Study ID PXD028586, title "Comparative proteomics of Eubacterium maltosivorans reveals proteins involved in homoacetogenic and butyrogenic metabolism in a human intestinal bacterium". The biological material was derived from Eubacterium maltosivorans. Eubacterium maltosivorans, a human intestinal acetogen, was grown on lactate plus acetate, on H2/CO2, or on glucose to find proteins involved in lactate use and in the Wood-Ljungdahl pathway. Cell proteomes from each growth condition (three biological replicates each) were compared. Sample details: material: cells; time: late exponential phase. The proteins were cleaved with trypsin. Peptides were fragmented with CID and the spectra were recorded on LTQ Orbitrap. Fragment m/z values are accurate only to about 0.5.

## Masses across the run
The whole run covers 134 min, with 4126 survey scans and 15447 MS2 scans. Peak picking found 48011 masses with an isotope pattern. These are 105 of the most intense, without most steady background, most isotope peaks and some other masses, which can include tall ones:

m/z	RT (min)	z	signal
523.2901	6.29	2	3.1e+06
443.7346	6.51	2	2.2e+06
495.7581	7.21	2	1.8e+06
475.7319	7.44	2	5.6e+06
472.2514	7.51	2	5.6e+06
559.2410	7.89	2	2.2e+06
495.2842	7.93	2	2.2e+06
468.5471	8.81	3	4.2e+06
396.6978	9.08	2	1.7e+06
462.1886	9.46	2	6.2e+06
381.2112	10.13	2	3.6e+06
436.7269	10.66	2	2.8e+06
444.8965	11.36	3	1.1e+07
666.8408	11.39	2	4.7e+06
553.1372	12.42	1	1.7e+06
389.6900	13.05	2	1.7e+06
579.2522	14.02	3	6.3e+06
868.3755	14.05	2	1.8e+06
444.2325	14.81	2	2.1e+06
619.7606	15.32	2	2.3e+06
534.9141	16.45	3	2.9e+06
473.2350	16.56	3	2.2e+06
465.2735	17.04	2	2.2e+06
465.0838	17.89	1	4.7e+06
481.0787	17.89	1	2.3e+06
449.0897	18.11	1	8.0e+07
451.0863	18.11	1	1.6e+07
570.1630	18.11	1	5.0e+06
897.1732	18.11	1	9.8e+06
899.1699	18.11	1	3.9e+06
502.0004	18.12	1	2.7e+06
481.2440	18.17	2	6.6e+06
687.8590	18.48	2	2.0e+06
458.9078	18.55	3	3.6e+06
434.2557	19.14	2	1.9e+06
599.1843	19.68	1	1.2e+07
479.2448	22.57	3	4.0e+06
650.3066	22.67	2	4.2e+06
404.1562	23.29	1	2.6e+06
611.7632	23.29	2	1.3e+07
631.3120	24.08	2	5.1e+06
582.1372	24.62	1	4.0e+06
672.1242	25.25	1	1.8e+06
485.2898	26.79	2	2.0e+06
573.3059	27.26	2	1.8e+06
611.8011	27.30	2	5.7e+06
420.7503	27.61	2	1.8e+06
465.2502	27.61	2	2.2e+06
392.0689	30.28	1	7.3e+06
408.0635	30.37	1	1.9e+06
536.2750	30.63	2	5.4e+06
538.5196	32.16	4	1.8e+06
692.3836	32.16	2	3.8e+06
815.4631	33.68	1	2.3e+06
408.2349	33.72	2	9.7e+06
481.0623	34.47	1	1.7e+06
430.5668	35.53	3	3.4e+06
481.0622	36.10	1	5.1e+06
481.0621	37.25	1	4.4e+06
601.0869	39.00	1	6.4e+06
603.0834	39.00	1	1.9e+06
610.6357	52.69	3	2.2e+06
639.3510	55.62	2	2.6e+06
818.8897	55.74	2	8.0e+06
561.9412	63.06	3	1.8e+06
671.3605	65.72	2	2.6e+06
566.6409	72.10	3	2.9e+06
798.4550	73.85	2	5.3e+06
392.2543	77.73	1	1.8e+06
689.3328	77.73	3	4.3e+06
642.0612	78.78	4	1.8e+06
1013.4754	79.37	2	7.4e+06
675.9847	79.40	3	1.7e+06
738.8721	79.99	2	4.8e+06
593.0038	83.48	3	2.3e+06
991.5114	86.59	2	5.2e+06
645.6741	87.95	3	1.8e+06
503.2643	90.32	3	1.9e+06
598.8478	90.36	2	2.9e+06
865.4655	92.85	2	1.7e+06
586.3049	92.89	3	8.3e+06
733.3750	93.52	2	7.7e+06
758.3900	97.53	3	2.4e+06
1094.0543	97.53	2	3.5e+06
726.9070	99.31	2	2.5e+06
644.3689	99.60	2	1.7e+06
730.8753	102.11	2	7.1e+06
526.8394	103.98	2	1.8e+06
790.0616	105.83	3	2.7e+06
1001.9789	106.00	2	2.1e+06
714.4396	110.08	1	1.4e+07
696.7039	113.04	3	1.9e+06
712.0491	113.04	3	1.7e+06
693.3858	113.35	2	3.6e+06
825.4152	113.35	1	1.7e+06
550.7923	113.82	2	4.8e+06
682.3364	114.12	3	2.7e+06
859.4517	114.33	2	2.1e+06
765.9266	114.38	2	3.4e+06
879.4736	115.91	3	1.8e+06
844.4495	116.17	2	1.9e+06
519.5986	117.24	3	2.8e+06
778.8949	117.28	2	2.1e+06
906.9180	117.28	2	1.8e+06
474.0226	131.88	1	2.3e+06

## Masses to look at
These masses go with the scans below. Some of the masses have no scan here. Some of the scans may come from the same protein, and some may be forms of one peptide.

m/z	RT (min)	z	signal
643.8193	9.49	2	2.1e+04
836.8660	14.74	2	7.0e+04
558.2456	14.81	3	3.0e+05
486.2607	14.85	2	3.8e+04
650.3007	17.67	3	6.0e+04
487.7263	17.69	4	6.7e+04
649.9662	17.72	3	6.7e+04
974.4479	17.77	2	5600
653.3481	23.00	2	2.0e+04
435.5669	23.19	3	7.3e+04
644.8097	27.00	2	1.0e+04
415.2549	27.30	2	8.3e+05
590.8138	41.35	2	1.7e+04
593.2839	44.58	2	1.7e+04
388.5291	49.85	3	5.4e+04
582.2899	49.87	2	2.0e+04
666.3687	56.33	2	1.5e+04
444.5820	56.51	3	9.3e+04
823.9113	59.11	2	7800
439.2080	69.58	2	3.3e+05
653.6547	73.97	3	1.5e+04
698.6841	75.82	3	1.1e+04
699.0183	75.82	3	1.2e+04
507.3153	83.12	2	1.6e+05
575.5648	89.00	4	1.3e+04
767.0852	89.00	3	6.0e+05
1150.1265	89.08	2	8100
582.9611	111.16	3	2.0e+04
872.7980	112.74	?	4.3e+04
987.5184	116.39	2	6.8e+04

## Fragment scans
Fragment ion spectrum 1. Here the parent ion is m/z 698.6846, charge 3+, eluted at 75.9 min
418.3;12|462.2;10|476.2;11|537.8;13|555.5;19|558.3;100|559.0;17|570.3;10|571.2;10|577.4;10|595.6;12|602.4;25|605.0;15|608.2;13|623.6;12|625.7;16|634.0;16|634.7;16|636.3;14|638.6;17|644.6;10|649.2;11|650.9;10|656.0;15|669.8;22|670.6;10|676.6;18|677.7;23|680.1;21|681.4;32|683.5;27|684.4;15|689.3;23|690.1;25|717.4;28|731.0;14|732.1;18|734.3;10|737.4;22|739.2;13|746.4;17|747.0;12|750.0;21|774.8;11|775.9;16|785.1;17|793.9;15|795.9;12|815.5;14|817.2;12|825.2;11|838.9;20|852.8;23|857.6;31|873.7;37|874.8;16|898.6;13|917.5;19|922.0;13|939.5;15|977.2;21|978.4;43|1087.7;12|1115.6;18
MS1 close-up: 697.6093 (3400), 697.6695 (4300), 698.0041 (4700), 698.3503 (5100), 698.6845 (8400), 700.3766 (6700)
Peptide call: no peptide assigned

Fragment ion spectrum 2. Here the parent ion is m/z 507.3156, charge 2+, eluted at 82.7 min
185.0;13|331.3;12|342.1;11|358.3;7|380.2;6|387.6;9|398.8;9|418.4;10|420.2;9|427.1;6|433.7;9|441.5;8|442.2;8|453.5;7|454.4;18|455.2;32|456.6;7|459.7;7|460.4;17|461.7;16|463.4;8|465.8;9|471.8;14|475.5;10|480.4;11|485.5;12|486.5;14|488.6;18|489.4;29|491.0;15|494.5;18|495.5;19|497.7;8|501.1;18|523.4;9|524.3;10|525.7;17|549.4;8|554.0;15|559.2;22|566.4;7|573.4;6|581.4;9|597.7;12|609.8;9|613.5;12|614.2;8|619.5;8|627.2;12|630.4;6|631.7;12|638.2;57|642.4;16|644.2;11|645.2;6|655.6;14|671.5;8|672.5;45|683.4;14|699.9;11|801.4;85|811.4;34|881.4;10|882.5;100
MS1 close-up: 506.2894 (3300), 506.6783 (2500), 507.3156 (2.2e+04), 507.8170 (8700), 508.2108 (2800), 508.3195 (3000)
Peptide call: LVEIVEKAL, 99%
From: Small ribosomal subunit protein uS17 (rpsQ, A0A4P9C8B3)
What each peak is: y3+ at 331.3 | y4+ at 460.4 | y5+ at 559.2 | y6+ at 672.5 | y7+ at 801.4 | b3+ at 342.1 | b4+ at 455.2 | b6+ at 683.4 | b7+ at 811.4 | b8+ at 882.5 | a2+ or y2-H2O+ at 185.0

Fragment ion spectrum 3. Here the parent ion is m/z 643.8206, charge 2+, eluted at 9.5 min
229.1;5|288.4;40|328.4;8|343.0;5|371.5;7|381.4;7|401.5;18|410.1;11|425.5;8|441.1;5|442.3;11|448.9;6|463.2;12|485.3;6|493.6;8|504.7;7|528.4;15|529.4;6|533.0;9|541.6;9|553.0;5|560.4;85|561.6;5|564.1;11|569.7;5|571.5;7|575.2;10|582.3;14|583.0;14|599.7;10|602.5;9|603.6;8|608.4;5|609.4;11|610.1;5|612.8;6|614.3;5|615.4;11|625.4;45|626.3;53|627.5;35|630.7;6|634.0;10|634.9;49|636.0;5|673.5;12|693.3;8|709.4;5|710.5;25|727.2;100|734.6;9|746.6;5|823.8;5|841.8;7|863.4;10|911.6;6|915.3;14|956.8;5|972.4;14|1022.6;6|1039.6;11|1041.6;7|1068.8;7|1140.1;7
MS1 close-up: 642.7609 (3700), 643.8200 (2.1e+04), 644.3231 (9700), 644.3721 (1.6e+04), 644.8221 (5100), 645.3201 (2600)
Peptide call: DAQGNQIPSQTK, 99%
From: PASTA domain-containing protein (CPZ25_004945, A0A2A5TG34)
What each peak is: y4+ at 463.2 | y5+ at 560.4 | y6+ at 673.5 | y7++ at 401.5 | y8+ at 915.3 | y9+ at 972.4 | b6+ at 614.3 | b7+ at 727.2 | b10+ at 1039.6 | b7-H2O+ at 709.4 | p-H2O++ at 634.9 | y5+ iso1 at 561.6

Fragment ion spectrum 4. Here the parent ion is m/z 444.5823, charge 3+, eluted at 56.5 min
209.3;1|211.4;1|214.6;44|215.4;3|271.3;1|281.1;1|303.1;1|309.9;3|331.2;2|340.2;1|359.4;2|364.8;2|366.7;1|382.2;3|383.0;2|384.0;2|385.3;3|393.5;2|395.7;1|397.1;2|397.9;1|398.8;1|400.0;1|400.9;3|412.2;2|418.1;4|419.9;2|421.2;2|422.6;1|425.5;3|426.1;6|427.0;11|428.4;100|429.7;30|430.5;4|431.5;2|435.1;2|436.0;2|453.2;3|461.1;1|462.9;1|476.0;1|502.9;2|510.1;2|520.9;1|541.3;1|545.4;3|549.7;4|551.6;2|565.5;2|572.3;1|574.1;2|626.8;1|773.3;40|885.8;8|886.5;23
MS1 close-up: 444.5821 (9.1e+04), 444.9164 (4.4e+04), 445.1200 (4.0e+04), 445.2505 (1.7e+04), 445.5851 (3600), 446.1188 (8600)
Peptide call: ELAYKGEIPGVR, 99%
From: Small ribosomal subunit protein uS14 (rpsZ, A0A4V1GM17)
What each peak is: y4++ at 214.6 | y10++ at 545.4 | b7-H2O+ at 773.3 | b8-H2O+ at 886.5 | y4+ or y8++ at 428.4

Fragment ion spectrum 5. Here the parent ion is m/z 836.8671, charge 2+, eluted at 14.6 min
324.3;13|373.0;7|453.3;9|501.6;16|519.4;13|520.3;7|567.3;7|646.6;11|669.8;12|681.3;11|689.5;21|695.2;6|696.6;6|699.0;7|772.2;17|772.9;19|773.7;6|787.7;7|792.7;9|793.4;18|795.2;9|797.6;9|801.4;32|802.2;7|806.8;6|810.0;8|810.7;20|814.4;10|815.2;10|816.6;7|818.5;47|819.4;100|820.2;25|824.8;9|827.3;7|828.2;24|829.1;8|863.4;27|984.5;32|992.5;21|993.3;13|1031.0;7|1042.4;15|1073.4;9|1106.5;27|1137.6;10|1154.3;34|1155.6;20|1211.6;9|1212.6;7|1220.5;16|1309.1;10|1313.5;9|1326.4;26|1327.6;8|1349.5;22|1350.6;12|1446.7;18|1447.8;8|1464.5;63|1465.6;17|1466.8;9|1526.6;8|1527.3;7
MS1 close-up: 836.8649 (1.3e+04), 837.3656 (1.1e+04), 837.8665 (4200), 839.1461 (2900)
Peptide call: AHDENNEC[Propionamide]GIGDTVK, 99%
From: Small ribosomal subunit protein uS17 (rpsQ, A0A4P9C8B3)
What each peak is: y5+ at 519.4 | y7+ at 689.5 | y8+ at 863.4 | y9+ at 992.5 | y10+ at 1106.5 | y11+ at 1220.5 | y12+ at 1349.5 | y13+ at 1464.5 | y14++ at 801.4 | b4+ at 453.3 | b5+ at 567.3 | b6+ at 681.3 | b8+ at 984.5 | b10+ at 1154.3 | b11+ at 1211.6 | b12+ at 1326.4 | b14+ at 1526.6 | y13-H2O+ at 1446.7 | b7-NH3+ at 793.4 | y9+ iso1 at 993.3 | b11+ iso1 at 1212.6 | b12+ iso1 at 1327.6 | y12+ iso1 at 1350.6 | y13-H2O+ iso1 at 1447.8 | y13+ iso1 at 1465.6

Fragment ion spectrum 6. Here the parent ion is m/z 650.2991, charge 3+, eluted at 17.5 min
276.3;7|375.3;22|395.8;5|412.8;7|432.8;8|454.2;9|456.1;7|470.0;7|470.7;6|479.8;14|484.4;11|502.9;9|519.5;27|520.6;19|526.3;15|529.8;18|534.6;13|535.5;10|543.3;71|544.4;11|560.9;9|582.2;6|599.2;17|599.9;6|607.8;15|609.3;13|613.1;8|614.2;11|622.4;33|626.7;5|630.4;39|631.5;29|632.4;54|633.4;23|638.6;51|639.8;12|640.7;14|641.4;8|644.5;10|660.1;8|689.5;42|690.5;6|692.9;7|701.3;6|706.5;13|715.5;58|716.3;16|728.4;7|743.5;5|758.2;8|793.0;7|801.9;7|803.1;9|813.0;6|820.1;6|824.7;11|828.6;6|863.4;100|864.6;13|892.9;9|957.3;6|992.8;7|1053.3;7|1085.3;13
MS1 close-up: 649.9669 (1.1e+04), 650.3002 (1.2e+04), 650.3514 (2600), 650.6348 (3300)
Peptide call: FKAHDENNEC[Propionamide]GIGDTVK with an M+1 precursor, 60% or FKAHDEN[Deamidated]NEC[Propionamide]GIGDTVK, 10% or FKAHDENN[Deamidated]EC[Propionamide]GIGDTVK, 10% or something else, 20%
From: Small ribosomal subunit protein uS17 (rpsQ, A0A4P9C8B3)
What each peak is (first sequence): y5+ at 519.5 | y6+ at 632.4 | y7+ at 689.5 | y8+ at 863.4 | b2+ at 276.3 | b4+ at 484.4 | b5+ at 599.2 | b6+ at 728.4 | b9+ at 1085.3 | b9++ at 543.3 | b10++ at 630.4 | b12++ at 715.5 | b5-NH3+ at 582.2 | b12-H2O++ at 706.5 | y6+ iso1 at 633.4 | y7+ iso1 at 690.5 | y8+ iso1 at 864.6

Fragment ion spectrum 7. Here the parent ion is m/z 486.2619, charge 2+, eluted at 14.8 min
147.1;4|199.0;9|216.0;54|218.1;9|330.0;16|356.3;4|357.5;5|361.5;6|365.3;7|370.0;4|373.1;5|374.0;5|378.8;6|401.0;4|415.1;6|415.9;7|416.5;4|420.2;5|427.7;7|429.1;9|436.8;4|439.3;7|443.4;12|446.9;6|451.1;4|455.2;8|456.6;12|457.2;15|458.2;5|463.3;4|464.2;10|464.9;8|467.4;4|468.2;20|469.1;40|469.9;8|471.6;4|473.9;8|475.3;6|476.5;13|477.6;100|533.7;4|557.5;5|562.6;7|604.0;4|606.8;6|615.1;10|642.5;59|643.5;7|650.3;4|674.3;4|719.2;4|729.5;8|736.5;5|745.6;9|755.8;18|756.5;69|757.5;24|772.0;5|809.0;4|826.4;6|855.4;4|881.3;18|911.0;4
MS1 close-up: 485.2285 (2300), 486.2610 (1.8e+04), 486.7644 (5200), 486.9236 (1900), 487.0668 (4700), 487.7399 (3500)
Peptide call: TNNPDVLAK, 85% or something else, 15%
From: Formate dehydrogenase subunit alpha (CPZ25_017800, A0A4P9CBW6)
What each peak is: y1+ at 147.1 | y2+ at 218.1 | y6+ at 642.5 | y7+ at 756.5 | b2+ at 216.0 | b3+ at 330.0 | b2-NH3+ at 199.0 | p-H2O++ at 477.6 | y6+ iso1 at 643.5 | y7+ iso1 at 757.5

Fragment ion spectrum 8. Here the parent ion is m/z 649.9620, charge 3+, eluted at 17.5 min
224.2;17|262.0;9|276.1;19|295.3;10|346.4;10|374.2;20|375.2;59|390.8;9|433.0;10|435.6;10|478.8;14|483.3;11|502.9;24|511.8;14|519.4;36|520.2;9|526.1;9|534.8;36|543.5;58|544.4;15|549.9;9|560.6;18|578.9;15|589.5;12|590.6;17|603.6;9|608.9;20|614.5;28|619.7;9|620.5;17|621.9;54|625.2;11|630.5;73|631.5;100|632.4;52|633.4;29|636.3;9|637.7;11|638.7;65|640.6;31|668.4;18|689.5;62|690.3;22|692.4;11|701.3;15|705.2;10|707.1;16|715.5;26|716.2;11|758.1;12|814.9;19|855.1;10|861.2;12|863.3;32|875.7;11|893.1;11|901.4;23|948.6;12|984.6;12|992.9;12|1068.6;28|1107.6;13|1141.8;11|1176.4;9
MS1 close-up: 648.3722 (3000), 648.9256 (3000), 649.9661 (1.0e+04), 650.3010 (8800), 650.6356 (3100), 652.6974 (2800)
Compared with scan 5, this peptide measures about 275.14 Da heavier. The peaks in common include that scan's y5+, y7+ and y8+.
Peptide call: FKAHDENNEC[Propionamide]GIGDTVK, 90%
From: Small ribosomal subunit protein uS17 (rpsQ, A0A4P9C8B3)
What each peak is: y5+ at 519.4 | y7+ at 689.5 | y8+ at 863.3 | b2+ at 276.1 | b8++ at 478.8 | b9++ at 543.5 | b10++ at 630.5 | b12++ at 715.5 | y14+++ or b14+++ at 534.8 | b16++ or y16++ at 901.4 | y5+ iso1 at 520.2 | y7+ iso1 at 690.3

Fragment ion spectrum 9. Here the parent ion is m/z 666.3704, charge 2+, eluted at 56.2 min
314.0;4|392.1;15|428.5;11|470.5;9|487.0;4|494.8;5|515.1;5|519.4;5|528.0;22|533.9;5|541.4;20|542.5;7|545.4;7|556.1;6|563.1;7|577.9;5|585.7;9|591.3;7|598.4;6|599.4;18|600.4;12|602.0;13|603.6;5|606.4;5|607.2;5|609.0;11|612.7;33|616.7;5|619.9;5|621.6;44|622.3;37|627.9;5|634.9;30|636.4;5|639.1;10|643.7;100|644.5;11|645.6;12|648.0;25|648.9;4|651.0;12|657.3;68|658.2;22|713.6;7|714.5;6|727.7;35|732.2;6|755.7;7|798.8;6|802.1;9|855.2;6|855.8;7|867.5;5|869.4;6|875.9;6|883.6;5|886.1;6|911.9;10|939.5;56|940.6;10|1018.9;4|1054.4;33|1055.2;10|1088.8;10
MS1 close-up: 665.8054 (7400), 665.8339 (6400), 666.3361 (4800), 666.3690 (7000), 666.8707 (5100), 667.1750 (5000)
Peptide call: ELAYKGEIPGVR, 99%
From: Small ribosomal subunit protein uS14 (rpsZ, A0A4V1GM17)
What each peak is: y4+ at 428.5 | y5+ at 541.4 | y7+ at 727.7 | y8+ at 855.8 | y9+ at 1018.9 | y11++ at 602.0 | b6-NH3+ at 645.6 | p-H2O++ at 657.3 | y5+ iso1 at 542.5

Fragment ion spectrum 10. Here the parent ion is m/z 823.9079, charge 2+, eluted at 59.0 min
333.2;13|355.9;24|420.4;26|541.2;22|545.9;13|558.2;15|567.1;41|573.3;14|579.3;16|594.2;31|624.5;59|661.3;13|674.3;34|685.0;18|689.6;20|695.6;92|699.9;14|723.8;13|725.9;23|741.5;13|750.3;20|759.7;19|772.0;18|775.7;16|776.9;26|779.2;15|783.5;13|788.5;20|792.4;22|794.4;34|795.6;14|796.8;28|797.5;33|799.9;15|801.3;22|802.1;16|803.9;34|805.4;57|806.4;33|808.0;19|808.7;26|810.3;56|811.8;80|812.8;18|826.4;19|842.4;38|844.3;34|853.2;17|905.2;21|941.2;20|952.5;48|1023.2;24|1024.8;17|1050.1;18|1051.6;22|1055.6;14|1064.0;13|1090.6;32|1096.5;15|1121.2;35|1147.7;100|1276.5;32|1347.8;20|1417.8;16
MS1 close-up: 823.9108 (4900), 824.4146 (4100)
Peptide call: EAVAEGPQAVAGFSSAR, 99%
From: Formate dehydrogenase subunit alpha (CPZ25_017800, A0A4P9CBW6)
What each peak is: y3+ at 333.2 | y4+ at 420.4 | y5+ at 567.1 | y6+ at 624.5 | y7+ at 695.6 | y8+ at 794.4 | y11+ at 1090.6 | y11++ at 545.9 | y12+ at 1147.7 | y13+ at 1276.5 | y14+ at 1347.8 | y14++ at 674.3 | y16++ at 759.7 | b10+ at 952.5 | y8+ iso1 at 795.6

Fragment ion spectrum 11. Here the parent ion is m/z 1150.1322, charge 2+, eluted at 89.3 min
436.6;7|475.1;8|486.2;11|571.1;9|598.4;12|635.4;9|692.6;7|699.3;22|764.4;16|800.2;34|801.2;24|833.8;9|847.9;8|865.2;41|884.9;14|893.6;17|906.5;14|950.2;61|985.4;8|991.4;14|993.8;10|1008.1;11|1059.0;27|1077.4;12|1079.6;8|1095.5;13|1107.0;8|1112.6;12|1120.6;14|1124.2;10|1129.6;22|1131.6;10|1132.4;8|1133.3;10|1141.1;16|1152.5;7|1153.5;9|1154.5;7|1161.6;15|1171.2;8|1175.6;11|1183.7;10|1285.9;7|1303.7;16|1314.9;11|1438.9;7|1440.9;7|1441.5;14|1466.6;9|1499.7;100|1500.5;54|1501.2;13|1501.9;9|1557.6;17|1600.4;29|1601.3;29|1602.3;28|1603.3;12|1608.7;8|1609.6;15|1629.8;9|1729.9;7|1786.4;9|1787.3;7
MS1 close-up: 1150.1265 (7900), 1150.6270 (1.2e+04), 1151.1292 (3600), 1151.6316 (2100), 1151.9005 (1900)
Peptide call: IATDIGKTPVQVNEAAGFVVNR, 90%
From: 3-hydroxybutyryl-CoA dehydrogenase (CPZ25_015205, A0A4P9CAI7)
What each peak is: y11+ at 1175.6 | y12+ at 1303.7 | y14+ at 1499.7 | y16++ at 865.2 | y17++ at 893.6 | y18++ at 950.2 | b6+ at 571.1 | b7+ at 699.3 | b8+ at 800.2 | b14+ at 1466.6 | b16+ at 1608.7 | a5+ at 486.2 | a14+ at 1438.9 | p-H2O++ at 1141.1

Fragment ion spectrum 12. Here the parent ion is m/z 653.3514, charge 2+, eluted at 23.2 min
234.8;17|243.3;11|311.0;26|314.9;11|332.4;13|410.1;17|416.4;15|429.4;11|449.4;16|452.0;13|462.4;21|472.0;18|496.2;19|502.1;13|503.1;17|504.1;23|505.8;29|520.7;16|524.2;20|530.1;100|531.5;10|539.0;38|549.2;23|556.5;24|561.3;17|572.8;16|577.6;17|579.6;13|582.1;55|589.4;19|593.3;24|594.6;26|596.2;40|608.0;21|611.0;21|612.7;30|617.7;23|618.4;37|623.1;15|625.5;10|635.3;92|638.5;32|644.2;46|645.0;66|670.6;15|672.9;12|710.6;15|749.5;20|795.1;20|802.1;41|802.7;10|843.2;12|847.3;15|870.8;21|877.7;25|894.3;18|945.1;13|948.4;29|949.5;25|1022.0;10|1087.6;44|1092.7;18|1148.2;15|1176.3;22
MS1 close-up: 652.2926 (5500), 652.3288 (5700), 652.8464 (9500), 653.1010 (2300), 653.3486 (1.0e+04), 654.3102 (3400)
Peptide call: IDQAKMDATLAK with an M+1 precursor, 99%
From: 3-hydroxybutyryl-CoA dehydrogenase (CPZ25_015205, A0A4P9CAI7)
What each peak is: y6+ at 618.4 | y7+ at 749.5 | y8+ at 877.7 | y9+ at 948.4 | y10++ at 539.0 | y11++ at 596.2 | b5+ at 556.5 | b10+ at 1087.6 | b4-H2O+ at 410.1 | p-H2O++ at 644.2

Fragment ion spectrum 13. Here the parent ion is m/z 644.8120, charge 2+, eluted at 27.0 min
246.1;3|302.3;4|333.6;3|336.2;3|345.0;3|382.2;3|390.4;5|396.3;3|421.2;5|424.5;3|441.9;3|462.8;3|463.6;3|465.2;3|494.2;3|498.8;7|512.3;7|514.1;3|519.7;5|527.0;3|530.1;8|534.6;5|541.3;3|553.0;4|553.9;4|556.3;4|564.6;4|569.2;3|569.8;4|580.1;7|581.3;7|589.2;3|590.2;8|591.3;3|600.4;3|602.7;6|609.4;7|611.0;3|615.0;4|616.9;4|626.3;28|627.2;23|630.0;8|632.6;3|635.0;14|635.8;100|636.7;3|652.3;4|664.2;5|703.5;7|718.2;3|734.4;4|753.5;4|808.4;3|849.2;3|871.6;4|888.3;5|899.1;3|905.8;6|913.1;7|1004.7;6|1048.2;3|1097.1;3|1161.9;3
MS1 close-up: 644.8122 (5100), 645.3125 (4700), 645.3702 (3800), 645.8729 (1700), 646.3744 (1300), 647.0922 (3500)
Peptide call: QGVGDELAEGSAR, 99%
From: Aldehyde:ferredoxin oxidoreductase (CPZ25_012120, A0A4P9CB21)
What each peak is: y4+ at 390.4 | y7+ at 703.5 | y10+ at 1004.7 | b8-NH3+ at 753.5 | p-H2O++ at 635.8

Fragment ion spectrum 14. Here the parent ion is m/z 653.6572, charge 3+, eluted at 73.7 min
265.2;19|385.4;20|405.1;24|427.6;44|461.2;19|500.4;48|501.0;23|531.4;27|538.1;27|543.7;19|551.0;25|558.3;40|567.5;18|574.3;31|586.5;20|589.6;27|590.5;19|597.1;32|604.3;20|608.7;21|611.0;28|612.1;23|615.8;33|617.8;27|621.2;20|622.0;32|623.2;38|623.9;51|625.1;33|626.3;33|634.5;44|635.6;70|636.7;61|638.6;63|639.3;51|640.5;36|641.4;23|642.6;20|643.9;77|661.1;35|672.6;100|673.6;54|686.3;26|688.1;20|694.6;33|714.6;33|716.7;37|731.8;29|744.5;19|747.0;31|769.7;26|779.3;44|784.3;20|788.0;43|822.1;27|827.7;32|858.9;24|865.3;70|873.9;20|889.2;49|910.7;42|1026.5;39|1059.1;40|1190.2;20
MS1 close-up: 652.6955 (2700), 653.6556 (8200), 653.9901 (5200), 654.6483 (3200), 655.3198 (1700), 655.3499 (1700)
Peptide call: no peptide assigned

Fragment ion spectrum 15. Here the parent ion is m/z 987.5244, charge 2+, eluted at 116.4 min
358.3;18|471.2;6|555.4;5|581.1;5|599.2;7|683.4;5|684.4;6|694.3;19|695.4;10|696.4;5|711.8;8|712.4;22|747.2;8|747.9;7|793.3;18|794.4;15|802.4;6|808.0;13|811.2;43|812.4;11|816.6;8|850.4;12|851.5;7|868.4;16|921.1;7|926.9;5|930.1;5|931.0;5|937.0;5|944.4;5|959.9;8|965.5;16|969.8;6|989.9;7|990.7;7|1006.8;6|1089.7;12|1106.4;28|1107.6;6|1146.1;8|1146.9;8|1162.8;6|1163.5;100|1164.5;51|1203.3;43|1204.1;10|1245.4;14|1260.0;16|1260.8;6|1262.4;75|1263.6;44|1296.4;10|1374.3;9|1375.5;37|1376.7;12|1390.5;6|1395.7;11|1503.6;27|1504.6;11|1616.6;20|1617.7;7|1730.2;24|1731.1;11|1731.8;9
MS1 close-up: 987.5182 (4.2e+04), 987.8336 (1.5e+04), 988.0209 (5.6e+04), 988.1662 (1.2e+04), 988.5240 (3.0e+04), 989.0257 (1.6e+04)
Peptide call: TAGIQQIVGDPFFEINPK, 99%
From: Formate dehydrogenase subunit alpha (CPZ25_017800, A0A4P9CBW6)
What each peak is: y3+ at 358.3 | y6+ at 747.2 | y9+ at 1106.4 | y10+ at 1163.5 | y11+ at 1262.4 | y12+ at 1375.5 | y14++ at 816.6 | y17++ at 937.0 | b6+ at 599.2 | b7+ at 712.4 | b8+ at 811.2 | b9+ at 868.4 | b13+ at 1374.3 | b15+ at 1616.6 | y11-NH3+ at 1245.4 | b6-H2O+ at 581.1 | b7-H2O+ at 694.3 | b8-H2O+ at 793.3 | b9-H2O+ at 850.4 | a7+ at 684.4 | y13+ or b14+ at 1503.6 | b7-H2O+ iso1 at 695.4 | b8+ iso1 at 812.4 | b9-H2O+ iso1 at 851.5 | y10+ iso1 at 1164.5 | y12+ iso1 at 1376.7 | b15+ iso1 at 1617.7

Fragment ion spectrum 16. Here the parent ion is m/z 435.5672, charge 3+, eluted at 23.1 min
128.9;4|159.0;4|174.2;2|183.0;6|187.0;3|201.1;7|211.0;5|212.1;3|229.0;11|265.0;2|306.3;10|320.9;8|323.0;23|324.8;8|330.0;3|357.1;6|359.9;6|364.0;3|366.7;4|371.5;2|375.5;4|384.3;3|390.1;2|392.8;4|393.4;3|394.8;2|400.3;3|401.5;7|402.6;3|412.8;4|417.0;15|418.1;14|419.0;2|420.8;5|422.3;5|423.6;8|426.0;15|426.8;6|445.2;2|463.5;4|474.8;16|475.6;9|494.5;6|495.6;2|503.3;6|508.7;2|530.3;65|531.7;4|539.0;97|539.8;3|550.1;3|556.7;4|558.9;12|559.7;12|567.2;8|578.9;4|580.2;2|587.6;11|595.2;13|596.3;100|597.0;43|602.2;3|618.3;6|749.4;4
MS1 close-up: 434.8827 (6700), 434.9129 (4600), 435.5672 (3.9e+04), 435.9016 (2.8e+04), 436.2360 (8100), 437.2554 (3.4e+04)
Peptide call: IDQAKMDATLAK, 99%
From: 3-hydroxybutyryl-CoA dehydrogenase (CPZ25_015205, A0A4P9CAI7)
What each peak is: y5+ at 503.3 | y6+ at 618.3 | y7+ at 749.4 | y9++ at 474.8 | y10++ at 539.0 | y11++ at 596.3 | b2+ at 229.0 | b3+ at 357.1 | y10-NH3++ or y10-H2O++ at 530.3

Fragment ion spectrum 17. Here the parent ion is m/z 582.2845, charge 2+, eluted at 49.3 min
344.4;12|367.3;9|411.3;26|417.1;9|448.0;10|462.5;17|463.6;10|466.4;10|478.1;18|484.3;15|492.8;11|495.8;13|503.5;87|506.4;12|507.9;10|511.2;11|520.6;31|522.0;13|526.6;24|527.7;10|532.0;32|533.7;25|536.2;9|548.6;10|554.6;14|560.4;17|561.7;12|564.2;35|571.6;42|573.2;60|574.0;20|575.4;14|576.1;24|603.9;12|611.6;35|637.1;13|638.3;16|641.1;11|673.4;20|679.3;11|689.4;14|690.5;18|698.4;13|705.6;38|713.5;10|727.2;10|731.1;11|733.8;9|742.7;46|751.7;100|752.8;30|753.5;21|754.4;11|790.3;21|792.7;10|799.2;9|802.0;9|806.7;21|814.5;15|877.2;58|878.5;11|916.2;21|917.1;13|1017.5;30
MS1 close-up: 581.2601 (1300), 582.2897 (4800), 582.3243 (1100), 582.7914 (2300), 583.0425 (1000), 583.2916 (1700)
Peptide call: TGKGFFDYTK, 90%
From: 3-hydroxybutyryl-CoA dehydrogenase (CPZ25_015205, A0A4P9CAI7)
What each peak is: y3+ at 411.3 | y5+ at 673.4 | y7+ at 877.2 | y8++ at 503.5 | y9++ at 532.0 | b4+ at 344.4 | b6+ at 638.3 | b7+ at 753.5 | b9+ at 1017.5 | p-H2O++ at 573.2 | b7+ iso1 at 754.4

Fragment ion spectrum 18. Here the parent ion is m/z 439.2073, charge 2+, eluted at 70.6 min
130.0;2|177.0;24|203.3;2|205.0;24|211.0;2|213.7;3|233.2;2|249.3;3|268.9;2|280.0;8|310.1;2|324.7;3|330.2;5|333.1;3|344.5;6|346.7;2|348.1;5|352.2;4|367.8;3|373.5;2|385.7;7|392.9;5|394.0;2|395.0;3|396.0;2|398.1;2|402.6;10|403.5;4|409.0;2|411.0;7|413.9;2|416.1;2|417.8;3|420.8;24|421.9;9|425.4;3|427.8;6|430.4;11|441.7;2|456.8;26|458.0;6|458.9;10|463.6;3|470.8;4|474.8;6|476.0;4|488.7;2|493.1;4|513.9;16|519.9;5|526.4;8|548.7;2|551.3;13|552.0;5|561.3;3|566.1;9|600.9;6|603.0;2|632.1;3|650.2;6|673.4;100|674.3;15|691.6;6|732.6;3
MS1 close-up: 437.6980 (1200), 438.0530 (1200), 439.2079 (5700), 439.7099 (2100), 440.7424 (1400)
Peptide call: GFFDYTK, 80% or something else, 20%
From: 3-hydroxybutyryl-CoA dehydrogenase (CPZ25_015205, A0A4P9CAI7), if the peptide is right
What each peak is: y4+ at 526.4 | y5+ at 673.4 | b2+ at 205.0 | b3+ at 352.2 | a2+ at 177.0 | p-H2O++ at 430.4 | y5+ iso1 at 674.3

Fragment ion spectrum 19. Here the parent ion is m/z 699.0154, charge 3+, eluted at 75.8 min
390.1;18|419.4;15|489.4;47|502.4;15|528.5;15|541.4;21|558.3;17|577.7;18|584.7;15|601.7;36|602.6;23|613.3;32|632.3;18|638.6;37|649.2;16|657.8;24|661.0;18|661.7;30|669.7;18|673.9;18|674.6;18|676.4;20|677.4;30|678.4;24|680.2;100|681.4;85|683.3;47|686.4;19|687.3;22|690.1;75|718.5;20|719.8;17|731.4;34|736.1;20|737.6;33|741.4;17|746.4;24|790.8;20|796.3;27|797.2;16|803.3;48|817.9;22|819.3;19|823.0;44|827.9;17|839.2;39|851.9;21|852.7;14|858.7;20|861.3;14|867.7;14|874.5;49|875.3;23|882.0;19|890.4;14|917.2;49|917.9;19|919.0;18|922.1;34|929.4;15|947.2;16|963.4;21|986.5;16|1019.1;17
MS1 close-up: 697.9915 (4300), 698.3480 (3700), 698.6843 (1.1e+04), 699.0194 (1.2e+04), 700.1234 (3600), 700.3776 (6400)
Peptide call: LFEIEMQ[Deamidated]KQQSEIAENR with an M+1 precursor, 40% or LFEIEMQKQQSEIAENR with an M+2 precursor, 25% or LFEIEMQKQQ[Deamidated]SEIAENR with an M+1 precursor, 15% or LFEIEMQKQ[Deamidated]QSEIAENR with an M+1 precursor, 10%
From: Peptide chain release factor 1 (prfA, A0A4P9CC54)
What each peak is (first sequence): y4+ at 489.4 | y6+ at 731.4 | y10++ at 601.7 | b5+ at 632.3 | b13++ at 803.3 | b14++ at 839.2 | b7-H2O+ at 874.5 | b7-H2O+ iso1 at 875.3

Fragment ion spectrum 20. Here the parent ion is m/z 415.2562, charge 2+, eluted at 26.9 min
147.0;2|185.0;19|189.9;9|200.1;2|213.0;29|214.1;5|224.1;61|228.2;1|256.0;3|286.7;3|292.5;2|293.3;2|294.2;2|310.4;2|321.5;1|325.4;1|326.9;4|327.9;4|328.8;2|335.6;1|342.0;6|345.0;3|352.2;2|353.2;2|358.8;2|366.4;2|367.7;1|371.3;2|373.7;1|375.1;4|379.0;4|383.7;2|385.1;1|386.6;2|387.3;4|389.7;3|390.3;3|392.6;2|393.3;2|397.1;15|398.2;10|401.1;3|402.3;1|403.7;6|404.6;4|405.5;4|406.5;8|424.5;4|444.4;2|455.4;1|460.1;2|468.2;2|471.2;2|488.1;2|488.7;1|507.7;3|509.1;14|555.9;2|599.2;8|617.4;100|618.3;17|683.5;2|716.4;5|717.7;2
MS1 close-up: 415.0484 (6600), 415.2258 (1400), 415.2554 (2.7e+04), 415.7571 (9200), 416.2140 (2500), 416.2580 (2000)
Compared with scan 2, the neutral mass is about 184.12 Da lighter. Shared peaks include scan 2's b3+. Moved by the same mass: that scan's y5+ to 375.1 (y3+ here), y7+ to 617.4 (y5+ here).
Peptide call: LVEIVEK, 90%
From: Small ribosomal subunit protein uS17 (rpsQ, A0A4P9C8B3)
What each peak is: y3+ at 375.1 | y5+ at 617.4 | y6+ at 716.4 | b2+ at 213.0 | b3+ at 342.0 | y5-H2O+ at 599.2 | a2+ at 185.0 | y5+ iso1 at 618.3

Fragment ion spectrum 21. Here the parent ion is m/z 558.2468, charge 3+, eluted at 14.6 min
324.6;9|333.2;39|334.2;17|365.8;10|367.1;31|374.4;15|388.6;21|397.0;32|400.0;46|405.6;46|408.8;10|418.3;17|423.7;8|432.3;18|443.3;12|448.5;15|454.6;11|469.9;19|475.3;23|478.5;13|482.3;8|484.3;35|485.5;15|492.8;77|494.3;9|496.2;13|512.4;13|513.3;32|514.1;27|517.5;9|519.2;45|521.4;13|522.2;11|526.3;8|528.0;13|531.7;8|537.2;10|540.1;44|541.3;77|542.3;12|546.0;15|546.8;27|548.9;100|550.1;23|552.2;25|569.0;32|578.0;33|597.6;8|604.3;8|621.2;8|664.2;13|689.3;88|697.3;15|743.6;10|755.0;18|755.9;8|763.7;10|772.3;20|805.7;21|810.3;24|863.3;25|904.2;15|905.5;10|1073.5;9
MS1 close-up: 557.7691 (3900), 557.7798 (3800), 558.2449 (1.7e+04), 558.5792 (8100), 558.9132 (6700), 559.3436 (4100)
The same neutral mass as scan 5, in a different charge state and at about the same time. Shared peaks include that scan's y5+, y7+ and y8+.
Peptide call: AHDENNEC[Propionamide]GIGDTVK, 90%
From: Small ribosomal subunit protein uS17 (rpsQ, A0A4P9C8B3)
What each peak is: y5+ at 519.2 | y7+ at 689.3 | y8+ at 863.3 | y8++ at 432.3 | b7+ at 810.3 | b7++ at 405.6 | b8++ at 492.8 | b9++ at 521.4 | b10++ at 578.0 | b14++ at 763.7 | b6-NH3+ or b12++ at 664.2

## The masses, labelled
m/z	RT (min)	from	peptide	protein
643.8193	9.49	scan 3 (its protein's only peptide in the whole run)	DAQGNQIPSQTK	PASTA domain-containing protein (A0A2A5TG34) (rests on one peptide)
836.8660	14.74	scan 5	AHDENNEC[Propionamide]GIGDTVK	rpsQ
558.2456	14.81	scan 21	AHDENNEC[Propionamide]GIGDTVK	rpsQ
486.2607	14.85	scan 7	TNNPDVLAK	Formate dehydrogenase subunit alpha (A0A4P9CBW6)
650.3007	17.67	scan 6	FKAHDENNEC[Propionamide]GIGDTVK with an M+1 precursor (modification uncertain)	rpsQ
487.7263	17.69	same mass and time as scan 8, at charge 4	FKAHDENNEC[Propionamide]GIGDTVK	rpsQ
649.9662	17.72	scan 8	FKAHDENNEC[Propionamide]GIGDTVK	rpsQ
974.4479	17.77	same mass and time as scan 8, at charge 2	FKAHDENNEC[Propionamide]GIGDTVK	rpsQ
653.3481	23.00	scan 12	IDQAKMDATLAK with an M+1 precursor	3-hydroxybutyryl-CoA dehydrogenase (A0A4P9CAI7)
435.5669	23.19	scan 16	IDQAKMDATLAK	3-hydroxybutyryl-CoA dehydrogenase (A0A4P9CAI7)
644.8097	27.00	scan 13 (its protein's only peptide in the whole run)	QGVGDELAEGSAR	Aldehyde:ferredoxin oxidoreductase (A0A4P9CB21) (rests on one peptide)
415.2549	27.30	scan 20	LVEIVEK	rpsQ
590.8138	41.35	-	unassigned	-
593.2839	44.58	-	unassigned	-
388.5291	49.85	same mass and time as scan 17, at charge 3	TGKGFFDYTK	3-hydroxybutyryl-CoA dehydrogenase (A0A4P9CAI7)
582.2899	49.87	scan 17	TGKGFFDYTK	3-hydroxybutyryl-CoA dehydrogenase (A0A4P9CAI7)
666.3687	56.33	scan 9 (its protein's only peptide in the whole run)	ELAYKGEIPGVR	rpsZ (rests on one peptide)
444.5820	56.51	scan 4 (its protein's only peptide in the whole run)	ELAYKGEIPGVR	rpsZ (rests on one peptide)
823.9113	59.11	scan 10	EAVAEGPQAVAGFSSAR	Formate dehydrogenase subunit alpha (A0A4P9CBW6)
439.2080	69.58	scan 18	GFFDYTK (uncertain)	3-hydroxybutyryl-CoA dehydrogenase (A0A4P9CAI7), if the peptide is right
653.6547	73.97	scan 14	unassigned	-
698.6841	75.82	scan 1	unassigned	-
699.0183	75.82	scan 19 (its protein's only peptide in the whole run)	LFEIEMQ[Deamidated]KQQSEIAENR with an M+1 precursor (uncertain)	prfA (rests on one peptide)
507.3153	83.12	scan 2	LVEIVEKAL	rpsQ
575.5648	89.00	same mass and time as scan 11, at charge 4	IATDIGKTPVQVNEAAGFVVNR	3-hydroxybutyryl-CoA dehydrogenase (A0A4P9CAI7)
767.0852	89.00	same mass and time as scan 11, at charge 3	IATDIGKTPVQVNEAAGFVVNR	3-hydroxybutyryl-CoA dehydrogenase (A0A4P9CAI7)
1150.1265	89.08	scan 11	IATDIGKTPVQVNEAAGFVVNR	3-hydroxybutyryl-CoA dehydrogenase (A0A4P9CAI7)
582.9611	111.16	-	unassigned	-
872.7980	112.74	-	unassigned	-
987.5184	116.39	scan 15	TAGIQQIVGDPFFEINPK	Formate dehydrogenase subunit alpha (A0A4P9CBW6)

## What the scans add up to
- Scans 2, 5, 6, 8, 20 and 21: 4 peptides of Small ribosomal subunit protein uS17 (rpsQ, A0A4P9C8B3). These scans cover residues 46-62 and 77-85 of its 85 residues.
- Scans 7, 10 and 15: 3 peptides of Formate dehydrogenase subunit alpha (CPZ25_017800, A0A4P9CBW6). These scans cover residues 306-322, 568-576 and 802-819 of its 895 residues.
- Scans 11, 12, 16 and 17: 3 peptides of 3-hydroxybutyryl-CoA dehydrogenase (CPZ25_015205, A0A4P9CAI7). These scans cover residues 57-68, 165-186 and 270-279 of its 279 residues. Scan 18 may belong here too.